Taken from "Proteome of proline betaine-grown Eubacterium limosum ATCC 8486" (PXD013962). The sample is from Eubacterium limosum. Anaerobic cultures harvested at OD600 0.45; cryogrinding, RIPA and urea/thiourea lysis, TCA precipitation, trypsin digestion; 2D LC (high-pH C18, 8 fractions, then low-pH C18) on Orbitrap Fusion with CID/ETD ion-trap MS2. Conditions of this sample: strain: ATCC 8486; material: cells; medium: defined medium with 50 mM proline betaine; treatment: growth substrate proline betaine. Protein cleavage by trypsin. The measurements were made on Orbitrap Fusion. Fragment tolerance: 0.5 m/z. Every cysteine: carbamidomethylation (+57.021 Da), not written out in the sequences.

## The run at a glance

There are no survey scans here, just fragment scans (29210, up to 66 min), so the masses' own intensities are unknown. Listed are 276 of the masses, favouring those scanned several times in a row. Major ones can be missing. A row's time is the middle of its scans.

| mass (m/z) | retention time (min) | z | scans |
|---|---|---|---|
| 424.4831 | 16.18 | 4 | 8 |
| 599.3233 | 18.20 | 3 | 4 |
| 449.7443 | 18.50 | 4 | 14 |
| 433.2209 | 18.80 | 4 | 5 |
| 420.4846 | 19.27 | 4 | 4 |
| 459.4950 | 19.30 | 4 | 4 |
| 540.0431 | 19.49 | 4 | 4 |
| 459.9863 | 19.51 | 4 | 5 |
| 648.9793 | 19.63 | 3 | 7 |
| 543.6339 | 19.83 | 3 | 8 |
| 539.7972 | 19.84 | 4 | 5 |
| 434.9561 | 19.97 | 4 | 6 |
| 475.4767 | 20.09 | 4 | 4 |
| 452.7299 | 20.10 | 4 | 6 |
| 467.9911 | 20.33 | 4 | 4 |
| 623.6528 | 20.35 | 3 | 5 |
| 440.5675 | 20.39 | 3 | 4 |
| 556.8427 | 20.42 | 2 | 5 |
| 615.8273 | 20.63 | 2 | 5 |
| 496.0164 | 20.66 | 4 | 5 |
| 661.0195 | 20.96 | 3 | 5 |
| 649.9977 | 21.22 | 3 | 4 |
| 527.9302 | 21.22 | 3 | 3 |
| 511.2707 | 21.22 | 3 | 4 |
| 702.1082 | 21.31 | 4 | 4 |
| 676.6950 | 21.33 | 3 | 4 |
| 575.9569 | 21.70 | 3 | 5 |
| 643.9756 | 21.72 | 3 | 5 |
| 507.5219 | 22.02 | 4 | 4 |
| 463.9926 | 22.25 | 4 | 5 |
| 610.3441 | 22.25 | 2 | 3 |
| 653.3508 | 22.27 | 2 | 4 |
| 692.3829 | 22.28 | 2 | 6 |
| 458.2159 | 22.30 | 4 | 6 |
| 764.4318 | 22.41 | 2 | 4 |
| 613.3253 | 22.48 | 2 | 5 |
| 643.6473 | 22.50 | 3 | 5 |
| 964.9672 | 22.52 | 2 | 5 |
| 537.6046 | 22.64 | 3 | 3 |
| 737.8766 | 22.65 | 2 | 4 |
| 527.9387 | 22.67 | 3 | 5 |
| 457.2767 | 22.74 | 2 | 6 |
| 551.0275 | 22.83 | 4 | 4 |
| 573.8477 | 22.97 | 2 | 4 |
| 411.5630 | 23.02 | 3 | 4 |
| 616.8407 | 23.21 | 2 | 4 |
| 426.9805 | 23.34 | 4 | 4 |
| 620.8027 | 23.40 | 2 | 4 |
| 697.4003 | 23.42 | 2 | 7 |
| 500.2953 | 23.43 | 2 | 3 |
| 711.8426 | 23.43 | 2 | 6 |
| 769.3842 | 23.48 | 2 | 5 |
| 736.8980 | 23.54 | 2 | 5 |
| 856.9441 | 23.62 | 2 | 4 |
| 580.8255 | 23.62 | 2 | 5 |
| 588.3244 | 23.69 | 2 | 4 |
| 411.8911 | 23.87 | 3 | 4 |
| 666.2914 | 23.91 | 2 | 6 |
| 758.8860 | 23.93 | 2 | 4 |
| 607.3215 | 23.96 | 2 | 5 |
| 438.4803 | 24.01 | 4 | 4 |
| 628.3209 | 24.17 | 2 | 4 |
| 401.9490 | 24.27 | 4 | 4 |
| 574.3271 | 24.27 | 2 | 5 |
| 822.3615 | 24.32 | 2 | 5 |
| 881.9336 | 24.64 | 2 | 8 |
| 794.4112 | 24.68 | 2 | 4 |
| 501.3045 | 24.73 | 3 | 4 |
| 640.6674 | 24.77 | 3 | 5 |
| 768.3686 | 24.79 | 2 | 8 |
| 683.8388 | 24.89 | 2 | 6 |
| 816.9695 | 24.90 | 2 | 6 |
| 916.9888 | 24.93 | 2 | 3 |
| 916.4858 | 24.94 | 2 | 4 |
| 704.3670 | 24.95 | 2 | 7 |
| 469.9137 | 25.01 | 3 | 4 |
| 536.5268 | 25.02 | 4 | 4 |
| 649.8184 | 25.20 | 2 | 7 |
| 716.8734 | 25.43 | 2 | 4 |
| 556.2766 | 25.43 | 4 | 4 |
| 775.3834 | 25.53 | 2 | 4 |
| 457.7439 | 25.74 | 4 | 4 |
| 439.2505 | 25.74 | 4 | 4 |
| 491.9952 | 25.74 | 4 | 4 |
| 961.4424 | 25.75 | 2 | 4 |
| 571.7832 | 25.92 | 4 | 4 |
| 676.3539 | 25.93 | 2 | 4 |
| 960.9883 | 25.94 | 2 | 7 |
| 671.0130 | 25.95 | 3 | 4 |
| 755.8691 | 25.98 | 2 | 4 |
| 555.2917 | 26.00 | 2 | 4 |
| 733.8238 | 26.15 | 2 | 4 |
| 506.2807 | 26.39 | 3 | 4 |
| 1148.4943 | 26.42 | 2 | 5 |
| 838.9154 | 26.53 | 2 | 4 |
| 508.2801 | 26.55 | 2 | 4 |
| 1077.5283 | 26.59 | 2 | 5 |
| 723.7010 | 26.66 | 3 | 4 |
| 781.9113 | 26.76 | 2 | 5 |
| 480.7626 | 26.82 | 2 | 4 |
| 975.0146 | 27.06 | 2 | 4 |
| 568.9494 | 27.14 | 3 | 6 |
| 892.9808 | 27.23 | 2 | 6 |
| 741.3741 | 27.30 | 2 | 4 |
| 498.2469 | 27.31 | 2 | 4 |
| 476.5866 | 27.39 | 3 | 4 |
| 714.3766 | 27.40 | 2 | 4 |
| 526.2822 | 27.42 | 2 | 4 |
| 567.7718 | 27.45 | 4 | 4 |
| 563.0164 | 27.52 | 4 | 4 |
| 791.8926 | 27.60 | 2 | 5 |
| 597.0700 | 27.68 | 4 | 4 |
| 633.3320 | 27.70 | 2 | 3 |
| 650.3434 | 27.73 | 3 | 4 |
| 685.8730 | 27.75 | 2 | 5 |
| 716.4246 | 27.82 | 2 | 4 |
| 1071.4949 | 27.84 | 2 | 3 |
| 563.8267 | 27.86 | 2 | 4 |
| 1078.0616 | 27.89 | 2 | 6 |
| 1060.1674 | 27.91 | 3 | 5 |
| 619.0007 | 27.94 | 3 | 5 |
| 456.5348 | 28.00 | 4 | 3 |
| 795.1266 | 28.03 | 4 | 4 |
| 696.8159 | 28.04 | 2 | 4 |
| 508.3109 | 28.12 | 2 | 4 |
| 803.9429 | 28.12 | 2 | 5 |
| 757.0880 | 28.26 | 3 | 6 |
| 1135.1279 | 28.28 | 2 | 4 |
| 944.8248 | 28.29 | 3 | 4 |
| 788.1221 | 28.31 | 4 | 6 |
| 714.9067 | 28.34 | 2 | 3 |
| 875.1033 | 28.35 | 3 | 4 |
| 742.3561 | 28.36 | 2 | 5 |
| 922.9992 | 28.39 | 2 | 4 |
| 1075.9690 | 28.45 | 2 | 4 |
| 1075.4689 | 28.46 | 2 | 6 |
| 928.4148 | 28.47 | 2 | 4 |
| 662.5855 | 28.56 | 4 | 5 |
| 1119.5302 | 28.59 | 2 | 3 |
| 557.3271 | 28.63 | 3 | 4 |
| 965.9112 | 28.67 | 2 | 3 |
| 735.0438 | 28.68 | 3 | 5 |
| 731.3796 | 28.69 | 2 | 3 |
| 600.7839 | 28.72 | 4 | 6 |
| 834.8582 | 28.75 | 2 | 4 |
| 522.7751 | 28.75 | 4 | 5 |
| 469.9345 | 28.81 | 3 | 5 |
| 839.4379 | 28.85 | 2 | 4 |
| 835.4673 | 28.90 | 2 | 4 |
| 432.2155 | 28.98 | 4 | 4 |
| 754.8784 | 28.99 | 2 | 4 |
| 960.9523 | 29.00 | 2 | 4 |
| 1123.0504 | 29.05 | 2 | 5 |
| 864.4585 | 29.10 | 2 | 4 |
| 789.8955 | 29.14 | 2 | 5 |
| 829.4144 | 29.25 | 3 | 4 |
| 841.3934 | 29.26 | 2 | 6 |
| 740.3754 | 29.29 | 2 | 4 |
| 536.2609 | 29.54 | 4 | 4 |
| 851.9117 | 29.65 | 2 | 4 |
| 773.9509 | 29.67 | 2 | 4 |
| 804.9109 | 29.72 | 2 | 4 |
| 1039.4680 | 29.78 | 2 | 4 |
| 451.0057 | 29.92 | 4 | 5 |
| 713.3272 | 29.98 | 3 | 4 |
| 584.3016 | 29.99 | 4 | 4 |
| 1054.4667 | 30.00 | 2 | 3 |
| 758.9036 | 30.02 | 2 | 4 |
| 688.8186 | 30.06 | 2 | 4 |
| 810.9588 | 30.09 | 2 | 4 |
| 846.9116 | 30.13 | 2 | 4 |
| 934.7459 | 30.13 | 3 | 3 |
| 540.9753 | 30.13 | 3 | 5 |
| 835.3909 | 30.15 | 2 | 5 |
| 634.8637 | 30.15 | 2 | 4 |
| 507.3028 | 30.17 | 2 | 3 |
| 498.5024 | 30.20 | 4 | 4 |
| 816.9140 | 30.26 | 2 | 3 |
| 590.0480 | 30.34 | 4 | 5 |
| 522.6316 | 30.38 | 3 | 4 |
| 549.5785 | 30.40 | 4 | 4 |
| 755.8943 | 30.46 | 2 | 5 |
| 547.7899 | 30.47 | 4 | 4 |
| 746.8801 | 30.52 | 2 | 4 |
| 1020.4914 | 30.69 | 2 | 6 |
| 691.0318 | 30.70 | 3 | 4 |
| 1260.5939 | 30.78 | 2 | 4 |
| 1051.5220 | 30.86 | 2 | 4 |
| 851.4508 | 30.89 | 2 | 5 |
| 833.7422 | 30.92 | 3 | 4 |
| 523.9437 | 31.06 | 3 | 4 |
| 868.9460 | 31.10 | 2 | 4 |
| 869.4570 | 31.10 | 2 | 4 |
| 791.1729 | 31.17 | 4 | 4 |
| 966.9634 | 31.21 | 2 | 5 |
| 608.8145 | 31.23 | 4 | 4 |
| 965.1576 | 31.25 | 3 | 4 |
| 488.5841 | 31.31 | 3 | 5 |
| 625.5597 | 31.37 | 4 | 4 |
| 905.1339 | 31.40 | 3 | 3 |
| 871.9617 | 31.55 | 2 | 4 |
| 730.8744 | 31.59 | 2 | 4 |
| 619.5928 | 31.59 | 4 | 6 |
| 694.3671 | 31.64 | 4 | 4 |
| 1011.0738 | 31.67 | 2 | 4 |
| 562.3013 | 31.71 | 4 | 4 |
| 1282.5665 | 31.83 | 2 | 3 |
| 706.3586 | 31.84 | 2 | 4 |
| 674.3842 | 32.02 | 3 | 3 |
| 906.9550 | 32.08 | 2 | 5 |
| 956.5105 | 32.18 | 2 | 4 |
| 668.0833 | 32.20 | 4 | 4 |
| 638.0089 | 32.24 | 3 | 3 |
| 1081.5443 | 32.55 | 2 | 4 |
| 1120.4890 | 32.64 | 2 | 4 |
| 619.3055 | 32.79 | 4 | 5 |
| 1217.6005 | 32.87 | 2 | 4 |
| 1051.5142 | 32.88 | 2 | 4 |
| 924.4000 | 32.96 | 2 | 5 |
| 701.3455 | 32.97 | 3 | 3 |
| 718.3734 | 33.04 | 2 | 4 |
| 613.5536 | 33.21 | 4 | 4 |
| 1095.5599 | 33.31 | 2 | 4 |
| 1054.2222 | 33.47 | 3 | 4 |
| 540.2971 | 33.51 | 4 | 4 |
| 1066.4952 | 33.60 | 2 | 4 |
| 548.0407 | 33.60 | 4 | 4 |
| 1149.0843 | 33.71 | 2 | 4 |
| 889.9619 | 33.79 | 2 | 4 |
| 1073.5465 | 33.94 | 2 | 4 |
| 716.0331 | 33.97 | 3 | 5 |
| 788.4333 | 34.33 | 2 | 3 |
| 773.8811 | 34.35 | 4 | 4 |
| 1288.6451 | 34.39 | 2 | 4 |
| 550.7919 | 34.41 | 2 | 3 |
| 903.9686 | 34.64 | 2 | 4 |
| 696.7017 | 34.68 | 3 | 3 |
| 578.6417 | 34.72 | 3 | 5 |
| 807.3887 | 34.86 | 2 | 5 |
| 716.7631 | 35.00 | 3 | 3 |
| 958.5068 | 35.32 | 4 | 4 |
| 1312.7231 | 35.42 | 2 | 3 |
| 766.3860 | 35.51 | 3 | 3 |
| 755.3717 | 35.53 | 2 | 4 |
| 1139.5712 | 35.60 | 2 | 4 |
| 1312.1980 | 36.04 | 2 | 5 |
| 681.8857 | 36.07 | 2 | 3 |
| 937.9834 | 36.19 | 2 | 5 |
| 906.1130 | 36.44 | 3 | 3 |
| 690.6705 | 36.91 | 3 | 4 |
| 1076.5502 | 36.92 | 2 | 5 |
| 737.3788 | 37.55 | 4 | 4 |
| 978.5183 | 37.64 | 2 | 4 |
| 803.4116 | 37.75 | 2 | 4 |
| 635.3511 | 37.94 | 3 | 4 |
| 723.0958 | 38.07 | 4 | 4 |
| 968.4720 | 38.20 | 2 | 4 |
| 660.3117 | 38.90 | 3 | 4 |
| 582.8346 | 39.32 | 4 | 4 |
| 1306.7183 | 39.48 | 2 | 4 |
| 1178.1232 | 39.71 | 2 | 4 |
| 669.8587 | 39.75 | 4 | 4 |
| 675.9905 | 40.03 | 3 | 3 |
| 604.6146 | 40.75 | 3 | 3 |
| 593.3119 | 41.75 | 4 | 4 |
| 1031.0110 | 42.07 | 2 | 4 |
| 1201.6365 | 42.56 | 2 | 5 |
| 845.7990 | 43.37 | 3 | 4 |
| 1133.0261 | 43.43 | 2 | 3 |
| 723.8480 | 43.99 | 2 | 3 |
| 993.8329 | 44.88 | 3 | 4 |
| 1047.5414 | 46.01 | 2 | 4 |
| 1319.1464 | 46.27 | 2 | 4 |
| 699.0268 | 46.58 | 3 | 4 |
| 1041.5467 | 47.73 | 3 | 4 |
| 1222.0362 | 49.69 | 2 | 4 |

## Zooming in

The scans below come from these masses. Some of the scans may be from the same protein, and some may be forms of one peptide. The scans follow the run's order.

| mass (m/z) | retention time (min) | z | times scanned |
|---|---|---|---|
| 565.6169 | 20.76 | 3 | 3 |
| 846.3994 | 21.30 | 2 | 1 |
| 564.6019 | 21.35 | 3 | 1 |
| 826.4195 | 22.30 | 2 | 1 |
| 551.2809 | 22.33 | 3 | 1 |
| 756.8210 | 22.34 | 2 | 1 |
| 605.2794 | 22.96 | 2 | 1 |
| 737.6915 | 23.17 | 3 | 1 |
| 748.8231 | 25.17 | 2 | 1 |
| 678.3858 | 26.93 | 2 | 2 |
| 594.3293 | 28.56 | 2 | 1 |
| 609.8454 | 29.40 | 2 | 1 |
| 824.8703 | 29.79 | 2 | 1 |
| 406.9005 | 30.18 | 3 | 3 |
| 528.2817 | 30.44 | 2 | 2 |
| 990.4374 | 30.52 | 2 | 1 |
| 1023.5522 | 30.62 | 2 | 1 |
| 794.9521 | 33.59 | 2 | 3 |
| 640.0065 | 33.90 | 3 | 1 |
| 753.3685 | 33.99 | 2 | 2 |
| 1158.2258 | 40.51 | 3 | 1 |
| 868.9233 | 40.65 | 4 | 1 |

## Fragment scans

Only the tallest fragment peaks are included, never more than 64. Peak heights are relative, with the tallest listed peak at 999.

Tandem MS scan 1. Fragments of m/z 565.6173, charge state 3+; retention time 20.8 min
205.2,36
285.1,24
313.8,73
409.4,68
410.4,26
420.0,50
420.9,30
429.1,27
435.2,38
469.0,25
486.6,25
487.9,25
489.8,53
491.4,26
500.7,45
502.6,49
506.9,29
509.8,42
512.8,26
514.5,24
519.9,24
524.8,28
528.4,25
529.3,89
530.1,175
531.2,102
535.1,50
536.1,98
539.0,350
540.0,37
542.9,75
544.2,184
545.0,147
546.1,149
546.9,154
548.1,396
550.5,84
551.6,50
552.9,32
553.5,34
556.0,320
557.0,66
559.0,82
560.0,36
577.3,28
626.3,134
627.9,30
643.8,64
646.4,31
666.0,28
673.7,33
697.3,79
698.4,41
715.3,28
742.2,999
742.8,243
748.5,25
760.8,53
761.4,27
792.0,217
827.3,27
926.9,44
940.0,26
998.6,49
Peaks accounted for: 429.1: y7(2+); 626.3: y5; 697.3: y6; 698.4: y6 iso1; 742.2: y13(2+); 998.6: b9
Peptide call: IVGRPPAFCAGCPHR, 0.99
From: Indolepyruvate oxidoreductase subunit IorA (B2M23_17045, A0AAC9W4A9)

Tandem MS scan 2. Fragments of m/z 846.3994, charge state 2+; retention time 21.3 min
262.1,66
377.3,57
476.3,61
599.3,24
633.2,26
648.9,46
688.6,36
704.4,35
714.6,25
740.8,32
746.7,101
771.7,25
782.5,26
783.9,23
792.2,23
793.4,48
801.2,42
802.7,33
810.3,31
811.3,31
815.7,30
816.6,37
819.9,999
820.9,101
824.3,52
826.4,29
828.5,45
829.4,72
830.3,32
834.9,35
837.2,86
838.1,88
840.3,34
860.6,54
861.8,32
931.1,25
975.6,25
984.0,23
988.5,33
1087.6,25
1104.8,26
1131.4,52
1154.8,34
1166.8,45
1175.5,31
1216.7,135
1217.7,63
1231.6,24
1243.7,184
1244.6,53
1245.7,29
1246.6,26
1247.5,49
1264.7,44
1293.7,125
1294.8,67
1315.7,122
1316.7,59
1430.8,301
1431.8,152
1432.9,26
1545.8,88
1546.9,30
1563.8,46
Peaks accounted for: 262.1: y2; 377.3: y3; 476.3: y4; 704.4: y6; 746.7: y12(2+); 837.2: parent-H2O(2+); 860.6: y7; 975.6: y8; 988.5: b8; 1104.8: y9; 1216.7: b10; 1217.7: b10 iso1; 1264.7: y10; 1315.7: b11; 1316.7: b11 iso1; 1430.8: b12; 1431.8: b12 iso1; 1545.8: b13; 1546.9: b13 iso1
Peptide call: SIVQCEDRVEVDDK, 0.99
From: Indolepyruvate oxidoreductase subunit IorA (B2M23_17045, A0AAC9W4A9)

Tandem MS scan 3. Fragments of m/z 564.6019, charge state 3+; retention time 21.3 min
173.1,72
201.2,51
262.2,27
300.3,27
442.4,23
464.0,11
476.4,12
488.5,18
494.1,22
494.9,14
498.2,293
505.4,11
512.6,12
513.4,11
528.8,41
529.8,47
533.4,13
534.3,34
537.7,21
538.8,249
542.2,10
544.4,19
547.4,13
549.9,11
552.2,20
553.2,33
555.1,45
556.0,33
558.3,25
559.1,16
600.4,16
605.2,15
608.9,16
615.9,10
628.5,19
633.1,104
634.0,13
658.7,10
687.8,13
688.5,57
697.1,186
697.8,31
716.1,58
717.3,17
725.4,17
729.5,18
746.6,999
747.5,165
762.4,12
Peaks accounted for: 173.1: a2; 201.2: b2; 262.2: y2; 300.3: b3; 498.2: y12(3+); 633.1: y10(2+); 697.1: y11(2+); 716.1: b12(2+); 746.6: y12(2+)
Peptide call: SIVQCEDRVEVDDK, 0.99
From: Indolepyruvate oxidoreductase subunit IorA (B2M23_17045, A0AAC9W4A9)

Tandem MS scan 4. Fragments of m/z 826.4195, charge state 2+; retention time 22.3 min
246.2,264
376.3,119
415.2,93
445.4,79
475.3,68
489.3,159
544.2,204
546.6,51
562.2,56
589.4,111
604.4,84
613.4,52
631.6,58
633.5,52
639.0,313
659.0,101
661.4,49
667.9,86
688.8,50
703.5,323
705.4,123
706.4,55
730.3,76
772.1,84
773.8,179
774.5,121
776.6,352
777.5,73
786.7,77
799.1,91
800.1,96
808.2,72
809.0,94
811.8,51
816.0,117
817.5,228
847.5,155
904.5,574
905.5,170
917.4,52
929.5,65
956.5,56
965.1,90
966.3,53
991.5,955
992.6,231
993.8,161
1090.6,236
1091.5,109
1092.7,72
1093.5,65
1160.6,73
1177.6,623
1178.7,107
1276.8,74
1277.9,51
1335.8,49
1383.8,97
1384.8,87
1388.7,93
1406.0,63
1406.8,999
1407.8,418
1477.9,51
Peaks accounted for: 246.2: y2; 376.3: b3; 475.3: b4; 489.3: y4; 544.2: b5-H2O; 562.2: b5; 589.4: y12(2+); 604.4: y5; 633.5: a6; 639.0: y13(2+); 661.4: b6; 703.5: y14(2+); 705.4: y6; 706.4: y6 iso1; 776.6: y7; 817.5: parent-H2O(2+); 847.5: y8; 904.5: y9; 905.5: y9 iso1; 929.5: b10-H2O; 991.5: y10; 992.6: y10 iso1; 1090.6: y11; 1091.5: y11 iso1; 1160.6: y12-NH3; 1177.6: y12; 1178.7: y12 iso1; 1276.8: y13; 1277.9: y13 iso1; 1388.7: b14-H2O or y14-NH3; 1406.8: b14; 1407.8: b14 iso1; 1477.9: b15
Peptide call: FVEVSVSGAATDKDAR, 0.99
From: Arginine biosynthesis bifunctional protein ArgJ (argJ, A0AAC9W4S9)

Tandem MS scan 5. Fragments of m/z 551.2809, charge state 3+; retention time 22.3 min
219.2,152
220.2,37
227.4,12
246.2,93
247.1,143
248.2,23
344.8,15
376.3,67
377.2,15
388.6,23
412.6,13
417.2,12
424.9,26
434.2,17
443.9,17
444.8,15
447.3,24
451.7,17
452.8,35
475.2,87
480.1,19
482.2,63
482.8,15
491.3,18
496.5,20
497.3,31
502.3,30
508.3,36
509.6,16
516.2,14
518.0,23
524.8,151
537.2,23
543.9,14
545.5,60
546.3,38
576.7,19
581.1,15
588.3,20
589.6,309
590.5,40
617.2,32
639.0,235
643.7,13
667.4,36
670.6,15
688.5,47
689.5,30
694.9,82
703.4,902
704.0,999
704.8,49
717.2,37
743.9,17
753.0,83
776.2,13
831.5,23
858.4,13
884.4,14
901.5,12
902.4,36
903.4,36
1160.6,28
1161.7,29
Same neutral mass as scan 4, in a different charge state and at about the same time. Recurring here: scan 4's b3, b4, y2, y12(2+), y13(2+) and y14(2+).
Peaks accounted for: 219.2: a2; 246.2: y2; 247.1: b2; 376.3: b3; 377.2: b3 iso1; 452.8: y9(2+); 475.2: b4; 524.8: b11(2+); 589.6: y12(2+); 639.0: y13(2+); 703.4: y14(2+); 704.0: b14(2+); 753.0: y15(2+); 1160.6: y12-NH3
Peptide call: FVEVSVSGAATDKDAR, 0.99
From: Arginine biosynthesis bifunctional protein ArgJ (argJ, A0AAC9W4S9)

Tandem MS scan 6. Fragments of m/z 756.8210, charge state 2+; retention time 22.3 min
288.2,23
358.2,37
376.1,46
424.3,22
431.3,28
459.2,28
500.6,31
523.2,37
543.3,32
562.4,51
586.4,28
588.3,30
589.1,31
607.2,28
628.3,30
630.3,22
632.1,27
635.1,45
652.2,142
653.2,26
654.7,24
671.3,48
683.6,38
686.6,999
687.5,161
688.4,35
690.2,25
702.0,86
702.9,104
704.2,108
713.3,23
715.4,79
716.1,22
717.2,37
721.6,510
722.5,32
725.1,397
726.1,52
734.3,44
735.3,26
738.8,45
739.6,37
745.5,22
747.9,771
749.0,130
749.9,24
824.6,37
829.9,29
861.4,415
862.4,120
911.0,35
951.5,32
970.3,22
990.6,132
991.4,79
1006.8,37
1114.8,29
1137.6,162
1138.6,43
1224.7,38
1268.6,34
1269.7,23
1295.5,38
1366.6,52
Peaks accounted for: 358.2: b3-H2O; 376.1: b3; 431.3: y8(2+); 523.2: b4; 562.4: y5; 652.2: b5; 653.2: b5 iso1; 747.9: parent-H2O(2+); 861.4: y8; 862.4: y8 iso1; 951.5: b8; 990.6: y9; 991.4: y9 iso1; 1137.6: y10; 1138.6: y10 iso1; 1268.6: y11; 1269.7: y11 iso1; 1295.5: b11; 1366.6: b12
Peptide call: M[+15.9949]PMFEPSDSQEAK, 0.80; MPM[+15.9949]FEPSDSQEAK, 0.20
From: Indolepyruvate oxidoreductase subunit IorA (B2M23_17045, A0AAC9W4A9)

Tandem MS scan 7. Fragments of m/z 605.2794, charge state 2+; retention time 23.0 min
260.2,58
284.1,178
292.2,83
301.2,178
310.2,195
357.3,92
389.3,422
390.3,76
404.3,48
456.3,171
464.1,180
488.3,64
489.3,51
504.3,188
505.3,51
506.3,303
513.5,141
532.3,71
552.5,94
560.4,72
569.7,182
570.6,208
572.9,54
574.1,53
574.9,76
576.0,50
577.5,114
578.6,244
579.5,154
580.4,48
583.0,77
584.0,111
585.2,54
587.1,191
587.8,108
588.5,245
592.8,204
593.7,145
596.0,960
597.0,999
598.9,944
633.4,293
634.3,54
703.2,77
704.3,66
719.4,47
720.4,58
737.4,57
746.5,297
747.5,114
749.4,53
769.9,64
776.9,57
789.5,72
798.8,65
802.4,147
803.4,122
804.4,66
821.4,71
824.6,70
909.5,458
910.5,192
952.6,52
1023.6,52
Peaks accounted for: 284.1: b2-NH3; 301.2: b2; 389.3: y3; 390.3: y3 iso1; 464.1: b3; 504.3: y4; 505.3: y4 iso1; 560.4: b4-NH3; 577.5: b4; 596.0: parent-H2O(2+); 633.4: y5; 634.3: y5 iso1; 746.5: y6; 747.5: y6 iso1; 821.4: b6; 909.5: y7; 910.5: y7 iso1; 1023.6: y8
Peptide call: WNYIEDNQK, 0.99
From: Indolepyruvate oxidoreductase subunit IorA (B2M23_17045, A0AAC9W4A9)

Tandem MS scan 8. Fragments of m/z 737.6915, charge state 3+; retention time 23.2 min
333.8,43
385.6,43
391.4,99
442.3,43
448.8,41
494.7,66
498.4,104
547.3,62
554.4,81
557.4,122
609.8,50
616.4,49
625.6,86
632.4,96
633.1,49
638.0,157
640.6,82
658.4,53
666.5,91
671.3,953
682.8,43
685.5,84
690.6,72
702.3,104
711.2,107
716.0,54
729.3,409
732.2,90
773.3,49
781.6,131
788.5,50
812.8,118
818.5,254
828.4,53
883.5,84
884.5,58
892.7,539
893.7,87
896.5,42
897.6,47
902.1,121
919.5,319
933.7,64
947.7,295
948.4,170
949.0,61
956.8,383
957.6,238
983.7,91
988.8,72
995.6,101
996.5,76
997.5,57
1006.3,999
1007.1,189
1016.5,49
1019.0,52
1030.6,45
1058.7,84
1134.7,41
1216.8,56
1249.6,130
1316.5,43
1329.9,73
Compared with scan 2, this peptide measures about 519.27 Da heavier. Recurring here: that scan's b10. Moved by the same mass, divided by the ion's charge: that scan's y2 to 781.6 (y6 here), y3 to 896.5 (y7 here), y4 to 995.6 (y8 here), y12(2+) to 1006.3 (y16(2+) here).
Peaks accounted for: 333.8: y5(2+); 391.4: y6(2+) or y3-H2O; 448.8: y7(2+); 498.4: y8(2+); 658.4: b11(2+); 666.5: y5; 671.3: y16(3+); 690.6: y11(2+); 716.0: b12(2+); 781.6: y6; 812.8: y13(2+); 883.5: y14-H2O(2+); 892.7: y14(2+); 896.5: y7; 902.1: b15(2+); 947.7: y15-H2O(2+); 956.8: y15(2+); 983.7: b16(2+); 995.6: y8; 996.5: y8 iso1; 1006.3: y16(2+); 1216.8: b10
Peptide call: SIVQCEDRVEVDDKEYVK, 0.99
From: Indolepyruvate oxidoreductase subunit IorA (B2M23_17045, A0AAC9W4A9)

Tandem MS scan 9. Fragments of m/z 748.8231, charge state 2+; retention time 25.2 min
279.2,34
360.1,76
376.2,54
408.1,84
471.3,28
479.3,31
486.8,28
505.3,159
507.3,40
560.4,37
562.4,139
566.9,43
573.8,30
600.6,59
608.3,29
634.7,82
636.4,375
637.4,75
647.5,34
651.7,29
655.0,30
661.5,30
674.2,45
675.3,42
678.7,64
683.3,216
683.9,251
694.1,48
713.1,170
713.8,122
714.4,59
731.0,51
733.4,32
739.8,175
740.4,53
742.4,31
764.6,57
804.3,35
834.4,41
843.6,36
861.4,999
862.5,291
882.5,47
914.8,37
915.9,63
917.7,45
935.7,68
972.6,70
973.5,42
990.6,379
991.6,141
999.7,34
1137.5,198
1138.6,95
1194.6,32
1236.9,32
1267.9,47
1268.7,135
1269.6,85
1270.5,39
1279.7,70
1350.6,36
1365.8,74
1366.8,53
Peaks accounted for: 360.1: b3; 479.3: a4; 507.3: b4; 562.4: y5; 608.3: a5; 634.7: y11(2+); 636.4: b5; 637.4: b5 iso1; 683.3: y12(2+); 733.4: b6; 739.8: parent-H2O(2+); 764.6: y7; 843.6: y8-H2O; 861.4: y8; 862.5: y8 iso1; 935.7: b8; 972.6: y9-H2O; 990.6: y9; 991.6: y9 iso1; 1137.5: y10; 1138.6: y10 iso1; 1268.7: y11; 1269.6: y11 iso1; 1279.7: b11; 1350.6: b12; 1365.8: y12; 1366.8: y12 iso1
Peptide call: MPMFEPSDSQEAK, 0.99
From: Indolepyruvate oxidoreductase subunit IorA (B2M23_17045, A0AAC9W4A9)

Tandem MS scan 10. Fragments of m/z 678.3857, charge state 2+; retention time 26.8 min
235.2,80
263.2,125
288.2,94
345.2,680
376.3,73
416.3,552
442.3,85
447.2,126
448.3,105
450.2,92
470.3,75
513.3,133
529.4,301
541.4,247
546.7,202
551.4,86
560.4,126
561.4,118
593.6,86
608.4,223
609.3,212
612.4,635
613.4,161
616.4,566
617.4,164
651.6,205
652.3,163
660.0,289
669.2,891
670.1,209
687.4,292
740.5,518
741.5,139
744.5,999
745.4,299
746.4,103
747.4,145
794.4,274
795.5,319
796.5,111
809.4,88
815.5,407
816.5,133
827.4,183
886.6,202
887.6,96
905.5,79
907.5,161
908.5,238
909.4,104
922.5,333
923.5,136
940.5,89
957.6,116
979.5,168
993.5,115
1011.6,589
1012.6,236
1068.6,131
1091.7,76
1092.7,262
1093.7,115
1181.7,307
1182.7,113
Peaks accounted for: 288.2: y2; 345.2: y3; 416.3: y4; 442.3: a5; 470.3: b5; 513.3: a6; 529.4: y5; 541.4: b6; 593.6: y13(2+); 612.4: b7; 613.4: b7 iso1; 616.4: y6; 617.4: y6 iso1; 669.2: parent-H2O(2+); 687.4: y7; 740.5: b9; 741.5: b9 iso1; 744.5: y8; 745.4: y8 iso1; 809.4: b10-H2O; 815.5: y9; 816.5: y9 iso1; 827.4: b10; 886.6: y10; 887.6: y10 iso1; 922.5: b11-H2O; 923.5: b11-H2O iso1; 940.5: b11; 957.6: y11; 993.5: b12-H2O; 1011.6: b12; 1012.6: b12 iso1; 1068.6: b13; 1181.7: b14; 1182.7: b14 iso1
Peptide call: VAVEAAAGASIAGIR, 0.99
From: Indolepyruvate oxidoreductase subunit IorA (B2M23_17045, A0AAC9W4A9)

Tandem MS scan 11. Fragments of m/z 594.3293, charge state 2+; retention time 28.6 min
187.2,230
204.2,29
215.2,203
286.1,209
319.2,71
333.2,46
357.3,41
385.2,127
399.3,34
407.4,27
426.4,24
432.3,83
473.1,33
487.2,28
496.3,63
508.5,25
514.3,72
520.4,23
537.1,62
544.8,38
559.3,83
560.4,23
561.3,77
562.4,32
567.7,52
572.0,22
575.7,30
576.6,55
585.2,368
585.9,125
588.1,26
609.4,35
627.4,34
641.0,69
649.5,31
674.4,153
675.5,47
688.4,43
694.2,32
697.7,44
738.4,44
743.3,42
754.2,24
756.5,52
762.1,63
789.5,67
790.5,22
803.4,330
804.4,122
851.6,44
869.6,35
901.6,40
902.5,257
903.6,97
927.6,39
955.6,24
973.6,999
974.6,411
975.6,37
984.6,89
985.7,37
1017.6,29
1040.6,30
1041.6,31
Peaks accounted for: 187.2: a2 or y2-NH3; 204.2: y2; 215.2: b2; 286.1: b3; 319.2: y3; 357.3: a4; 385.2: b4; 432.3: y4; 496.3: b5-H2O; 514.3: b5; 561.3: y5; 562.4: y5 iso1; 585.2: parent-H2O(2+); 609.4: b6-H2O; 627.4: b6; 674.4: y6; 675.5: y6 iso1; 738.4: b7-H2O; 756.5: b7; 803.4: y7; 804.4: y7 iso1; 851.6: b8-H2O; 869.6: b8; 902.5: y8; 903.6: y8 iso1; 955.6: y9-H2O; 973.6: y9; 974.6: y9 iso1; 984.6: b9; 985.7: b9 iso1; 1041.6: b10
Peptide call: TIAVEIELDGK, 0.99
From: Arginine biosynthesis bifunctional protein ArgJ (argJ, A0AAC9W4S9)

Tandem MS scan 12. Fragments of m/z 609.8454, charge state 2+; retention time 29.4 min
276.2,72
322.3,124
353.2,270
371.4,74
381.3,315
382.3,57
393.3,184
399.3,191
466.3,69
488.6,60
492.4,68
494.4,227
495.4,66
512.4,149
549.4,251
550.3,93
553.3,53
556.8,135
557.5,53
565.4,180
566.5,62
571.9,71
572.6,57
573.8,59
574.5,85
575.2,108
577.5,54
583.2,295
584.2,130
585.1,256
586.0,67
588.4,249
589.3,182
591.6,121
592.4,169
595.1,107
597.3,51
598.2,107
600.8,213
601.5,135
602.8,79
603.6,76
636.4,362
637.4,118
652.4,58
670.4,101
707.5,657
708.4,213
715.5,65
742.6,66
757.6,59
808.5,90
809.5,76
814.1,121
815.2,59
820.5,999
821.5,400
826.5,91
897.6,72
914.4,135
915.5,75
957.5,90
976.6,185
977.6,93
Peaks accounted for: 322.3: y2; 371.4: a4; 381.3: b4-H2O; 393.3: y3; 399.3: b4; 492.4: y4; 494.4: b5-H2O; 495.4: b5-H2O iso1; 512.4: b5; 549.4: y5; 550.3: y5 iso1; 565.4: b6-H2O; 566.5: b6-H2O iso1; 600.8: parent-H2O(2+); 636.4: y6; 637.4: y6 iso1; 652.4: b7-H2O; 670.4: b7; 707.5: y7; 708.4: y7 iso1; 808.5: b9-H2O; 820.5: y8; 821.5: y8 iso1; 826.5: b9; 897.6: b10; 976.6: y10; 977.6: y10 iso1
Peptide call: EIGVIASGVAFR, 0.99
From: Indolepyruvate oxidoreductase subunit IorA (B2M23_17045, A0AAC9W4A9)

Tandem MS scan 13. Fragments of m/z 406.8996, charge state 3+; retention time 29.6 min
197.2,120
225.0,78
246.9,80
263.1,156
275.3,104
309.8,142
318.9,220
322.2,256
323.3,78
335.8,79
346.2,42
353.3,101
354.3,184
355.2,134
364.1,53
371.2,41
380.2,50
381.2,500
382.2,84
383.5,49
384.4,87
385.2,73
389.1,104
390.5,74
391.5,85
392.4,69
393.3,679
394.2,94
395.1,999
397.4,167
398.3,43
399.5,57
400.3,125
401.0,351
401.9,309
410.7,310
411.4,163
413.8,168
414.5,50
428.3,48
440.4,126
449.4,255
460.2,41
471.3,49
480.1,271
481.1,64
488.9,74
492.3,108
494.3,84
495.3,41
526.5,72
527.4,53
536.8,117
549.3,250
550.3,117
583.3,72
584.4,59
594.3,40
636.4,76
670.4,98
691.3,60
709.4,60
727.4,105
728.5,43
Same neutral mass as scan 12, in a different charge state and at about the same time. Shared peaks include scan 12's b7, y2, y3, y4, y5 and y6.
Peaks accounted for: 197.2: y3(2+); 246.9: y4(2+); 275.3: y5(2+); 318.9: y6(2+); 322.2: y2; 335.8: b7(2+); 354.3: y7(2+); 381.2: b4-H2O; 382.2: b4-H2O iso1; 393.3: y3; 394.2: y3 iso1; 401.0: parent-H2O(3+); 410.7: y8(2+); 413.8: b9(2+); 440.4: b10-H2O(2+); 449.4: b10(2+); 488.9: y10(2+); 492.3: y4; 494.3: b5-H2O; 549.3: y5; 550.3: y5 iso1; 583.3: b6; 636.4: y6; 670.4: b7; 709.4: b8-H2O; 727.4: b8; 728.5: b8 iso1
Peptide call: EIGVIASGVAFR, 0.99
From: Indolepyruvate oxidoreductase subunit IorA (B2M23_17045, A0AAC9W4A9)

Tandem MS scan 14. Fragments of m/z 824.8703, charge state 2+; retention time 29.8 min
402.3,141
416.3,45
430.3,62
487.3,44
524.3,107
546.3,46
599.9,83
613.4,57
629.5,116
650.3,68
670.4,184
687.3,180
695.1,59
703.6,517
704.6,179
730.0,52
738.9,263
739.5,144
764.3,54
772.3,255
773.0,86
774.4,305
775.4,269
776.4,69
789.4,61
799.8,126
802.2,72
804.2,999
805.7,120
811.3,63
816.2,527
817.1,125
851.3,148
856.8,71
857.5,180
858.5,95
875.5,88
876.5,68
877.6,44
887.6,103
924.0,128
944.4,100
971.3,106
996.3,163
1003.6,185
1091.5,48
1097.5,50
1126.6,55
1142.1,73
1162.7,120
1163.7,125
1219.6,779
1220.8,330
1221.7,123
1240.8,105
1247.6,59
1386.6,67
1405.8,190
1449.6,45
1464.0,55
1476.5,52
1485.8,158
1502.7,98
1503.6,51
Peaks accounted for: 402.3: a4; 430.3: b4; 487.3: b5; 524.3: y4; 629.5: b6-H2O; 670.4: y5-NH3; 687.3: y5; 703.6: y11(2+); 730.0: y12-H2O(2+); 738.9: y12(2+); 774.4: y6; 789.4: y13(2+); 816.2: parent-H2O(2+); 857.5: b8-H2O; 858.5: b8-H2O iso1; 875.5: b8; 887.6: y7; 944.4: b9-H2O; 1097.5: a10; 1162.7: y9; 1219.6: y10; 1220.8: y10 iso1; 1240.8: b11; 1405.8: y11; 1476.5: y12; 1502.7: b13; 1503.6: b13 iso1
Peptide call: ATAWGCDLSYDYVK, 0.99
From: Arginine biosynthesis bifunctional protein ArgJ (argJ, A0AAC9W4S9)

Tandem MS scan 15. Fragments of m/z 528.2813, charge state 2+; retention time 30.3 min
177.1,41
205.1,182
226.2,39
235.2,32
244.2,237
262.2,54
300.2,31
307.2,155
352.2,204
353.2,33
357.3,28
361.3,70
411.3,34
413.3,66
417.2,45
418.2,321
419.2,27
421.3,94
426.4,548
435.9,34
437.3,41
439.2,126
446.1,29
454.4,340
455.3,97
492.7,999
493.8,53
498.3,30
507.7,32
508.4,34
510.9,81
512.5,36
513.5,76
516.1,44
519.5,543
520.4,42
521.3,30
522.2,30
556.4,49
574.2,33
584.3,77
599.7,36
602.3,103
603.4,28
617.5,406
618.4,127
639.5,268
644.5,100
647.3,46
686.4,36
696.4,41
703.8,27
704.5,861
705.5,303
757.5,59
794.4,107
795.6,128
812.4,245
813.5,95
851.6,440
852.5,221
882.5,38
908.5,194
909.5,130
Peaks accounted for: 177.1: a2; 205.1: b2; 226.2: y2-H2O; 244.2: y2; 352.2: b3; 353.2: b3 iso1; 357.3: y3; 421.3: b4-H2O; 426.4: y7(2+); 437.3: y4-NH3; 439.2: b4; 454.4: y4; 455.3: y4 iso1; 519.5: parent-H2O(2+); 584.3: b5-H2O; 602.3: b5; 603.4: b5 iso1; 617.5: y5; 618.4: y5 iso1; 686.4: y6-H2O; 704.5: y6; 705.5: y6 iso1; 794.4: b7-H2O; 812.4: b7; 813.5: b7 iso1; 851.6: y7; 852.5: y7 iso1; 908.5: y8; 909.5: b8
Peptide call: FGFSYPLPK, 0.99
From: Indolepyruvate oxidoreductase subunit IorA (B2M23_17045, A0AAC9W4A9)

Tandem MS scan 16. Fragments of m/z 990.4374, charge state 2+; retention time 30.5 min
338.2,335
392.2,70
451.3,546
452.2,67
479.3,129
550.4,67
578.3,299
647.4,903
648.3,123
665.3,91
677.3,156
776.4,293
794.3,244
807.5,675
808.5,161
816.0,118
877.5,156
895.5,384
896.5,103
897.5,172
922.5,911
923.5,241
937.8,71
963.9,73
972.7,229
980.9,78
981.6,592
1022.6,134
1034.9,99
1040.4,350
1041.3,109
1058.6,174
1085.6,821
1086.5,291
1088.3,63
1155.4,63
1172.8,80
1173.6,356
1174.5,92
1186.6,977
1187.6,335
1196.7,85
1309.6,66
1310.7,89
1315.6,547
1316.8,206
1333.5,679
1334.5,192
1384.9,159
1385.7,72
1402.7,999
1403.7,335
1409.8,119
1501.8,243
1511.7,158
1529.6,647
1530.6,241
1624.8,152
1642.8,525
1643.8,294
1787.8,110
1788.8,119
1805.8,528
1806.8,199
Peaks accounted for: 338.2: y2; 451.3: y3; 452.2: y3 iso1; 479.3: b4; 550.4: y4; 578.3: b5; 647.4: y5; 648.3: y5 iso1; 665.3: b6; 776.4: b7-H2O; 794.3: b7; 807.5: y6; 808.5: y6 iso1; 816.0: y13(2+); 877.5: b8-H2O; 895.5: b8; 896.5: b8 iso1; 897.5: y14(2+); 922.5: y7; 923.5: y7 iso1; 981.6: parent-H2O(2+); 1040.4: b9-H2O; 1041.3: b9-H2O iso1; 1058.6: b9; 1085.6: y8; 1086.5: y8 iso1; 1155.4: b10-H2O; 1173.6: b10; 1174.5: b10 iso1; 1186.6: y9; 1187.6: y9 iso1; 1315.6: y10; 1316.8: y10 iso1; 1333.5: b11; 1334.5: b11 iso1; 1402.7: y11; 1403.7: y11 iso1; 1501.8: y12; 1511.7: b13-H2O; 1529.6: b13; 1530.6: b13 iso1; 1624.8: b14-H2O; 1642.8: b14; 1643.8: b14 iso1; 1787.8: b15-H2O; 1788.8: b15-H2O iso1; 1805.8: b15; 1806.8: b15 iso1
Peptide call: DAYEVSETYDCPVLYR, 0.99
From: Indolepyruvate oxidoreductase subunit IorA (B2M23_17045, A0AAC9W4A9)

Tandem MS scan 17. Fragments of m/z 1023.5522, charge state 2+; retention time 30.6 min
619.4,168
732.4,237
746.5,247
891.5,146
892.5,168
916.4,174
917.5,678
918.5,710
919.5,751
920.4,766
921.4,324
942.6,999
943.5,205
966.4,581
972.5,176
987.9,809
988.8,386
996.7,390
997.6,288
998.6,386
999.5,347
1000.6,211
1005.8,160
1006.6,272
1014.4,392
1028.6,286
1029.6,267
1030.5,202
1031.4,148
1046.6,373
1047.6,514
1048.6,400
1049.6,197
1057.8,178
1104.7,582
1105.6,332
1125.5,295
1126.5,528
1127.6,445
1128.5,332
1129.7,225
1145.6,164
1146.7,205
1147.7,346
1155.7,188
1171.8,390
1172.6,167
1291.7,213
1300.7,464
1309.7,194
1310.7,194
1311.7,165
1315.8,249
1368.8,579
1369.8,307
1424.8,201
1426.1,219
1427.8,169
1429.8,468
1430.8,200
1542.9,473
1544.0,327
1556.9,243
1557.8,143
Peaks accounted for: 619.4: y5; 732.4: y6; 746.5: b6; 942.6: y8; 943.5: y8 iso1; 972.5: b8-NH3; 1014.4: parent-H2O(2+); 1057.8: y9; 1104.7: b9; 1105.6: b9 iso1; 1171.8: y10; 1172.6: y10 iso1; 1300.7: y11; 1427.8: b12; 1429.8: y12; 1430.8: y12 iso1; 1542.9: y13; 1544.0: y13 iso1; 1556.9: b13; 1557.8: b13 iso1
Peptide call: KIYVLEENDPILETEIK, 0.99
From: Indolepyruvate oxidoreductase subunit IorA (B2M23_17045, A0AAC9W4A9)

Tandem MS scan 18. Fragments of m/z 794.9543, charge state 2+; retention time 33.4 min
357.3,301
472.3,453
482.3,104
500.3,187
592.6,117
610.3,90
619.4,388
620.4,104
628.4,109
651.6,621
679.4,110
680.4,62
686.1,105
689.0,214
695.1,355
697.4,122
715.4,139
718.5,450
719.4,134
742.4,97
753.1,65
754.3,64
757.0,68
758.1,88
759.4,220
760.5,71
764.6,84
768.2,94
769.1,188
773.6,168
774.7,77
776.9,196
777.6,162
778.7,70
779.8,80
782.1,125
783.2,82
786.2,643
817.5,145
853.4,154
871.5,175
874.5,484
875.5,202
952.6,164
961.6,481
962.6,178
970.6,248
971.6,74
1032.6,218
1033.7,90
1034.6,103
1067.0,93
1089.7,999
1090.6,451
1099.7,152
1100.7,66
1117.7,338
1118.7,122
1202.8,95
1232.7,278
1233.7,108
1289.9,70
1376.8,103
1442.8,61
Peaks accounted for: 357.3: y3; 472.3: y4; 482.3: b5-H2O; 500.3: b5; 610.3: b7-H2O; 619.4: y5; 620.4: y5 iso1; 628.4: b7; 689.0: y14(2+); 697.4: b8-H2O; 715.4: b8; 718.5: y6; 719.4: y6 iso1; 754.3: b9-H2O; 786.2: parent-H2O(2+); 817.5: y7; 853.4: b10-H2O; 871.5: b10; 874.5: y8; 875.5: y8 iso1; 952.6: b11-H2O; 961.6: y9; 962.6: y9 iso1; 970.6: b11; 971.6: b11 iso1; 1032.6: y10; 1033.7: y10 iso1; 1089.7: y11; 1090.6: y11 iso1; 1099.7: b12-H2O; 1100.7: b12-H2O iso1; 1117.7: b12; 1118.7: b12 iso1; 1202.8: y12; 1232.7: b13; 1233.7: b13 iso1; 1289.9: y13; 1376.8: y14; 1442.8: b15
Peptide call: VLSSLGASGVVFDPLK, 0.99
From: Arginine biosynthesis bifunctional protein ArgJ (argJ, A0AAC9W4S9)

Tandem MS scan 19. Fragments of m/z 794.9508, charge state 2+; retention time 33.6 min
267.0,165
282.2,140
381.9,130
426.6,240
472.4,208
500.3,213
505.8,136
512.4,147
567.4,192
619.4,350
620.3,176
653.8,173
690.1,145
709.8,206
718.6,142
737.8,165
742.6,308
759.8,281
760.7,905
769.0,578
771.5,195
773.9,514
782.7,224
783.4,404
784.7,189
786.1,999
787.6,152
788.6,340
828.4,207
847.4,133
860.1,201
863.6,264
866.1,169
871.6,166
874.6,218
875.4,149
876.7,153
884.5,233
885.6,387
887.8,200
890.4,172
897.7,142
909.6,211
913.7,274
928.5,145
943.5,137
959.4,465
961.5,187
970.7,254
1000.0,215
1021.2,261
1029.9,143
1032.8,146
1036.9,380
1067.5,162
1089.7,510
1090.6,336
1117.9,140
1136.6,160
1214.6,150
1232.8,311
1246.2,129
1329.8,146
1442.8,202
The same precursor as scan 18 and at about the same time. The peaks in common include scan 18's b15, y4, y5, y6, y8, y9, y10 and y11.
Peaks accounted for: 472.4: y4; 500.3: b5; 619.4: y5; 620.3: y5 iso1; 718.6: y6; 786.1: parent-H2O(2+); 871.6: b10; 874.6: y8; 961.5: y9; 970.7: b11; 1032.8: y10; 1089.7: y11; 1090.6: y11 iso1; 1214.6: b13-H2O; 1232.8: b13; 1329.8: b14; 1442.8: b15
Peptide call: VLSSLGASGVVFDPLK, 0.99
From: Arginine biosynthesis bifunctional protein ArgJ (argJ, A0AAC9W4S9)

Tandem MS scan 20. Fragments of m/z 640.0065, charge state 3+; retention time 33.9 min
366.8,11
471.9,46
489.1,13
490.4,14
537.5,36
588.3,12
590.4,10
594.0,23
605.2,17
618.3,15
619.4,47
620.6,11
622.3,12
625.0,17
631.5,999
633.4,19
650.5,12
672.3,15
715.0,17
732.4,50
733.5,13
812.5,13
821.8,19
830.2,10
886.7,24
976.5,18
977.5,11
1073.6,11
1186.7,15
Compared with scan 17, this peptide measures about 128.09 Da lighter. The peaks in common include that scan's y5 and y6. Shifted by that mass: that scan's b9 to 976.5 (b8 here).
Peaks accounted for: 471.9: y8(2+); 537.5: b9(2+); 594.0: b10(2+); 619.4: y5; 732.4: y6; 733.5: y6 iso1; 886.7: b15(2+); 976.5: b8; 977.5: b8 iso1; 1073.6: b9; 1186.7: b10
Peptide call: IYVLEENDPILETEIK, 0.90
From: Indolepyruvate oxidoreductase subunit IorA (B2M23_17045, A0AAC9W4A9)

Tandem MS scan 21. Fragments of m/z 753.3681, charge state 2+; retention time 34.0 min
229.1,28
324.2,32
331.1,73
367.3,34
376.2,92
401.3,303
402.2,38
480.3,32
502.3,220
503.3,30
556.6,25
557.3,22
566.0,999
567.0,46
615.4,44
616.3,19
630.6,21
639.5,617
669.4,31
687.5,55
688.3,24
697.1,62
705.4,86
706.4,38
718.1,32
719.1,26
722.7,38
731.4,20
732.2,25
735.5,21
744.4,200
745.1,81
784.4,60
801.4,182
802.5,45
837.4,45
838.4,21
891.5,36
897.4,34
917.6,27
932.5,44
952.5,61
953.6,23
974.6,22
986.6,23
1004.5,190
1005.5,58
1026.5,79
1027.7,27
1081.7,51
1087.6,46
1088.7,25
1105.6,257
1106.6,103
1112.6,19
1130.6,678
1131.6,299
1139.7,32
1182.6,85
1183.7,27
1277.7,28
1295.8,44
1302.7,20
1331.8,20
Peaks accounted for: 229.1: b2; 376.2: b3; 401.3: y3; 402.2: y3 iso1; 502.3: y4; 503.3: y4 iso1; 566.0: y10(2+); 615.4: y5; 616.3: y5 iso1; 639.5: y11(2+); 705.4: b6; 706.4: b6 iso1; 784.4: y7-NH3; 801.4: y7; 802.5: y7 iso1; 891.5: b8; 932.5: y8; 986.6: b9-H2O; 1004.5: b9; 1005.5: b9 iso1; 1087.6: b10-H2O; 1088.7: b10-H2O iso1; 1105.6: b10; 1106.6: b10 iso1; 1112.6: y10-H2O; 1130.6: y10; 1131.6: y10 iso1; 1277.7: y11
Peptide call: DLFPTMGELTPER, 0.99
From: Indolepyruvate oxidoreductase subunit IorA (B2M23_17045, A0AAC9W4A9)

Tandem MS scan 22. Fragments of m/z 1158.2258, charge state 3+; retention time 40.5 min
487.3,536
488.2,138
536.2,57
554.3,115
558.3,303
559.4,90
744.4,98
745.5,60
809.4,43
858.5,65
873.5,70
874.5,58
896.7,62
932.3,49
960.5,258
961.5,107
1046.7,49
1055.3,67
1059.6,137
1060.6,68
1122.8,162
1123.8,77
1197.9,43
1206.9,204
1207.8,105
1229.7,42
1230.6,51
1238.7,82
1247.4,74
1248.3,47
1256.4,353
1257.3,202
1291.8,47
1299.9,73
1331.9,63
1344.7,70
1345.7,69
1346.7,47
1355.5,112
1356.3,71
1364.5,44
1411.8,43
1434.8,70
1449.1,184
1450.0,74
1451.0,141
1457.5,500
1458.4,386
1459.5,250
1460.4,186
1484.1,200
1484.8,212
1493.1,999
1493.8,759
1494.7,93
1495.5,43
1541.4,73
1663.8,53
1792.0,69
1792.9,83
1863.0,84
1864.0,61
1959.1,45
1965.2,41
Peaks accounted for: 487.3: y4; 488.2: y4 iso1; 536.2: b5-H2O; 554.3: b5; 558.3: y5; 559.4: y5 iso1; 744.4: y6; 745.5: y6 iso1; 809.4: b8; 873.5: y7; 960.5: y8; 961.5: y8 iso1; 1059.6: y9; 1060.6: y9 iso1; 1206.9: b23(2+); 1229.7: y11; 1256.4: b24(2+); 1344.7: y12; 1345.7: y12 iso1; 1355.5: b26-H2O(2+); 1449.1: b27-H2O(2+) or b27-NH3(2+); 1451.0: y27-H2O(2+); 1457.5: b27(2+); 1493.1: b28(2+); 1541.4: y28(2+); 1792.9: b17
Peptide call: FATAYPGTPSTEILEN[+0.9840]VATYDGIVSEWAPNEK with an M+1 precursor, 0.80; FATAYPGTPSTEILENVATYDGIVSEWAPNEK with an M+2 precursor, 0.10
From: Indolepyruvate oxidoreductase subunit IorA (B2M23_17045, A0AAC9W4A9)

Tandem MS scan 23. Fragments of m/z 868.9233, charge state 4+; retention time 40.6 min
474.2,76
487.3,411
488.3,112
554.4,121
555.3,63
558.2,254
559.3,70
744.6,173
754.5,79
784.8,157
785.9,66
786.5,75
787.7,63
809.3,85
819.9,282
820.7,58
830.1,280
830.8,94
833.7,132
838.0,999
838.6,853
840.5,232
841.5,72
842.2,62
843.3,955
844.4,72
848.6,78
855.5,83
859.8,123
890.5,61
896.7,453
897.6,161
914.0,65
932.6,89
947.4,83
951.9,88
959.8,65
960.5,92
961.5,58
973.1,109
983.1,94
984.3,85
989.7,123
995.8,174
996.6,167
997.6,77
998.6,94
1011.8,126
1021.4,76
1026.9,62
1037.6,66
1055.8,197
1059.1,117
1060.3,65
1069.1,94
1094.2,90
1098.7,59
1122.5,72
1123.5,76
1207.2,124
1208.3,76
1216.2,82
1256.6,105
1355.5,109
Peaks accounted for: 487.3: y4; 488.3: y4 iso1; 554.4: b5; 558.2: y5; 559.3: y5 iso1; 744.6: y6; 754.5: y13(2+); 809.3: b8; 838.6: b16-H2O(2+); 840.5: y15(2+); 855.5: y7-H2O; 896.7: b17(2+); 932.6: b18(2+); 947.4: y17(2+); 960.5: y8; 961.5: y8 iso1; 983.1: b19(2+); 1055.8: b20-H2O(2+); 1207.2: b23(2+); 1256.6: b24(2+)
Peptide call: FATAYPGTPSTEILEN[+0.9840]VATYDGIVSEWAPNEK with an M+1 precursor, 0.65; FATAYPGTPSTEILENVATYDGIVSEWAPNEK with an M+2 precursor, 0.25
From: Indolepyruvate oxidoreductase subunit IorA (B2M23_17045, A0AAC9W4A9)

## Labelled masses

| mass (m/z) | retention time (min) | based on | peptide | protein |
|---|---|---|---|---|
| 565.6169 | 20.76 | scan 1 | IVGRPPAFCAGCPHR | Indolepyruvate oxidoreductase subunit IorA (A0AAC9W4A9) |
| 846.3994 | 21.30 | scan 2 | SIVQCEDRVEVDDK | Indolepyruvate oxidoreductase subunit IorA (A0AAC9W4A9) |
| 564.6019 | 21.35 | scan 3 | SIVQCEDRVEVDDK | Indolepyruvate oxidoreductase subunit IorA (A0AAC9W4A9) |
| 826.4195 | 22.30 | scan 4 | FVEVSVSGAATDKDAR | argJ |
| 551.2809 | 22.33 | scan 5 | FVEVSVSGAATDKDAR | argJ |
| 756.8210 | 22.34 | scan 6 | M[+15.9949]PMFEPSDSQEAK (site uncertain) | Indolepyruvate oxidoreductase subunit IorA (A0AAC9W4A9) |
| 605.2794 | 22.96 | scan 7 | WNYIEDNQK | Indolepyruvate oxidoreductase subunit IorA (A0AAC9W4A9) |
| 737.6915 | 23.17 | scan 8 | SIVQCEDRVEVDDKEYVK | Indolepyruvate oxidoreductase subunit IorA (A0AAC9W4A9) |
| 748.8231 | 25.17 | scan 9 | MPMFEPSDSQEAK | Indolepyruvate oxidoreductase subunit IorA (A0AAC9W4A9) |
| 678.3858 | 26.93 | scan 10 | VAVEAAAGASIAGIR | Indolepyruvate oxidoreductase subunit IorA (A0AAC9W4A9) |
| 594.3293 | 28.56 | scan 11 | TIAVEIELDGK | argJ |
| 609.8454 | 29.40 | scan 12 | EIGVIASGVAFR | Indolepyruvate oxidoreductase subunit IorA (A0AAC9W4A9) |
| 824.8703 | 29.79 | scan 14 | ATAWGCDLSYDYVK | argJ |
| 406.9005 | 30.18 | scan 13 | EIGVIASGVAFR | Indolepyruvate oxidoreductase subunit IorA (A0AAC9W4A9) |
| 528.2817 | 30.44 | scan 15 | FGFSYPLPK | Indolepyruvate oxidoreductase subunit IorA (A0AAC9W4A9) |
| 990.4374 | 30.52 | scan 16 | DAYEVSETYDCPVLYR | Indolepyruvate oxidoreductase subunit IorA (A0AAC9W4A9) |
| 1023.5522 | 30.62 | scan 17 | KIYVLEENDPILETEIK | Indolepyruvate oxidoreductase subunit IorA (A0AAC9W4A9) |
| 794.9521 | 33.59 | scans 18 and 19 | VLSSLGASGVVFDPLK | argJ |
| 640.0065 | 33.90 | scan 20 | IYVLEENDPILETEIK | Indolepyruvate oxidoreductase subunit IorA (A0AAC9W4A9) |
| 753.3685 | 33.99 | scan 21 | DLFPTMGELTPER | Indolepyruvate oxidoreductase subunit IorA (A0AAC9W4A9) |
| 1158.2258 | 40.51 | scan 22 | FATAYPGTPSTEILEN[+0.9840]VATYDGIVSEWAPNEK with an M+1 precursor (uncertain) | Indolepyruvate oxidoreductase subunit IorA (A0AAC9W4A9) |
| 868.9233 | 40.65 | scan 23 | FATAYPGTPSTEILEN[+0.9840]VATYDGIVSEWAPNEK with an M+1 precursor (uncertain) | Indolepyruvate oxidoreductase subunit IorA (A0AAC9W4A9) |

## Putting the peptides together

- Scans 1, 2, 3, 6, 7, 8, 9, 10, 12, 13, 15, 16, 17, 20, 21, 22 and 23: 13 peptides of Indolepyruvate oxidoreductase subunit IorA (B2M23_17045, A0AAC9W4A9). These scans cover residues 22-68, 125-137, 142-157, 167-184, 219-239, 254-262, 274-290, 300-312 and 332-346 of its 594 residues.
- Scans 4, 5, 11, 14, 18 and 19: 4 peptides of Arginine biosynthesis bifunctional protein ArgJ (argJ, A0AAC9W4S9). These scans cover residues 160-170, 284-299, 325-340 and 390-403 of its 410 residues.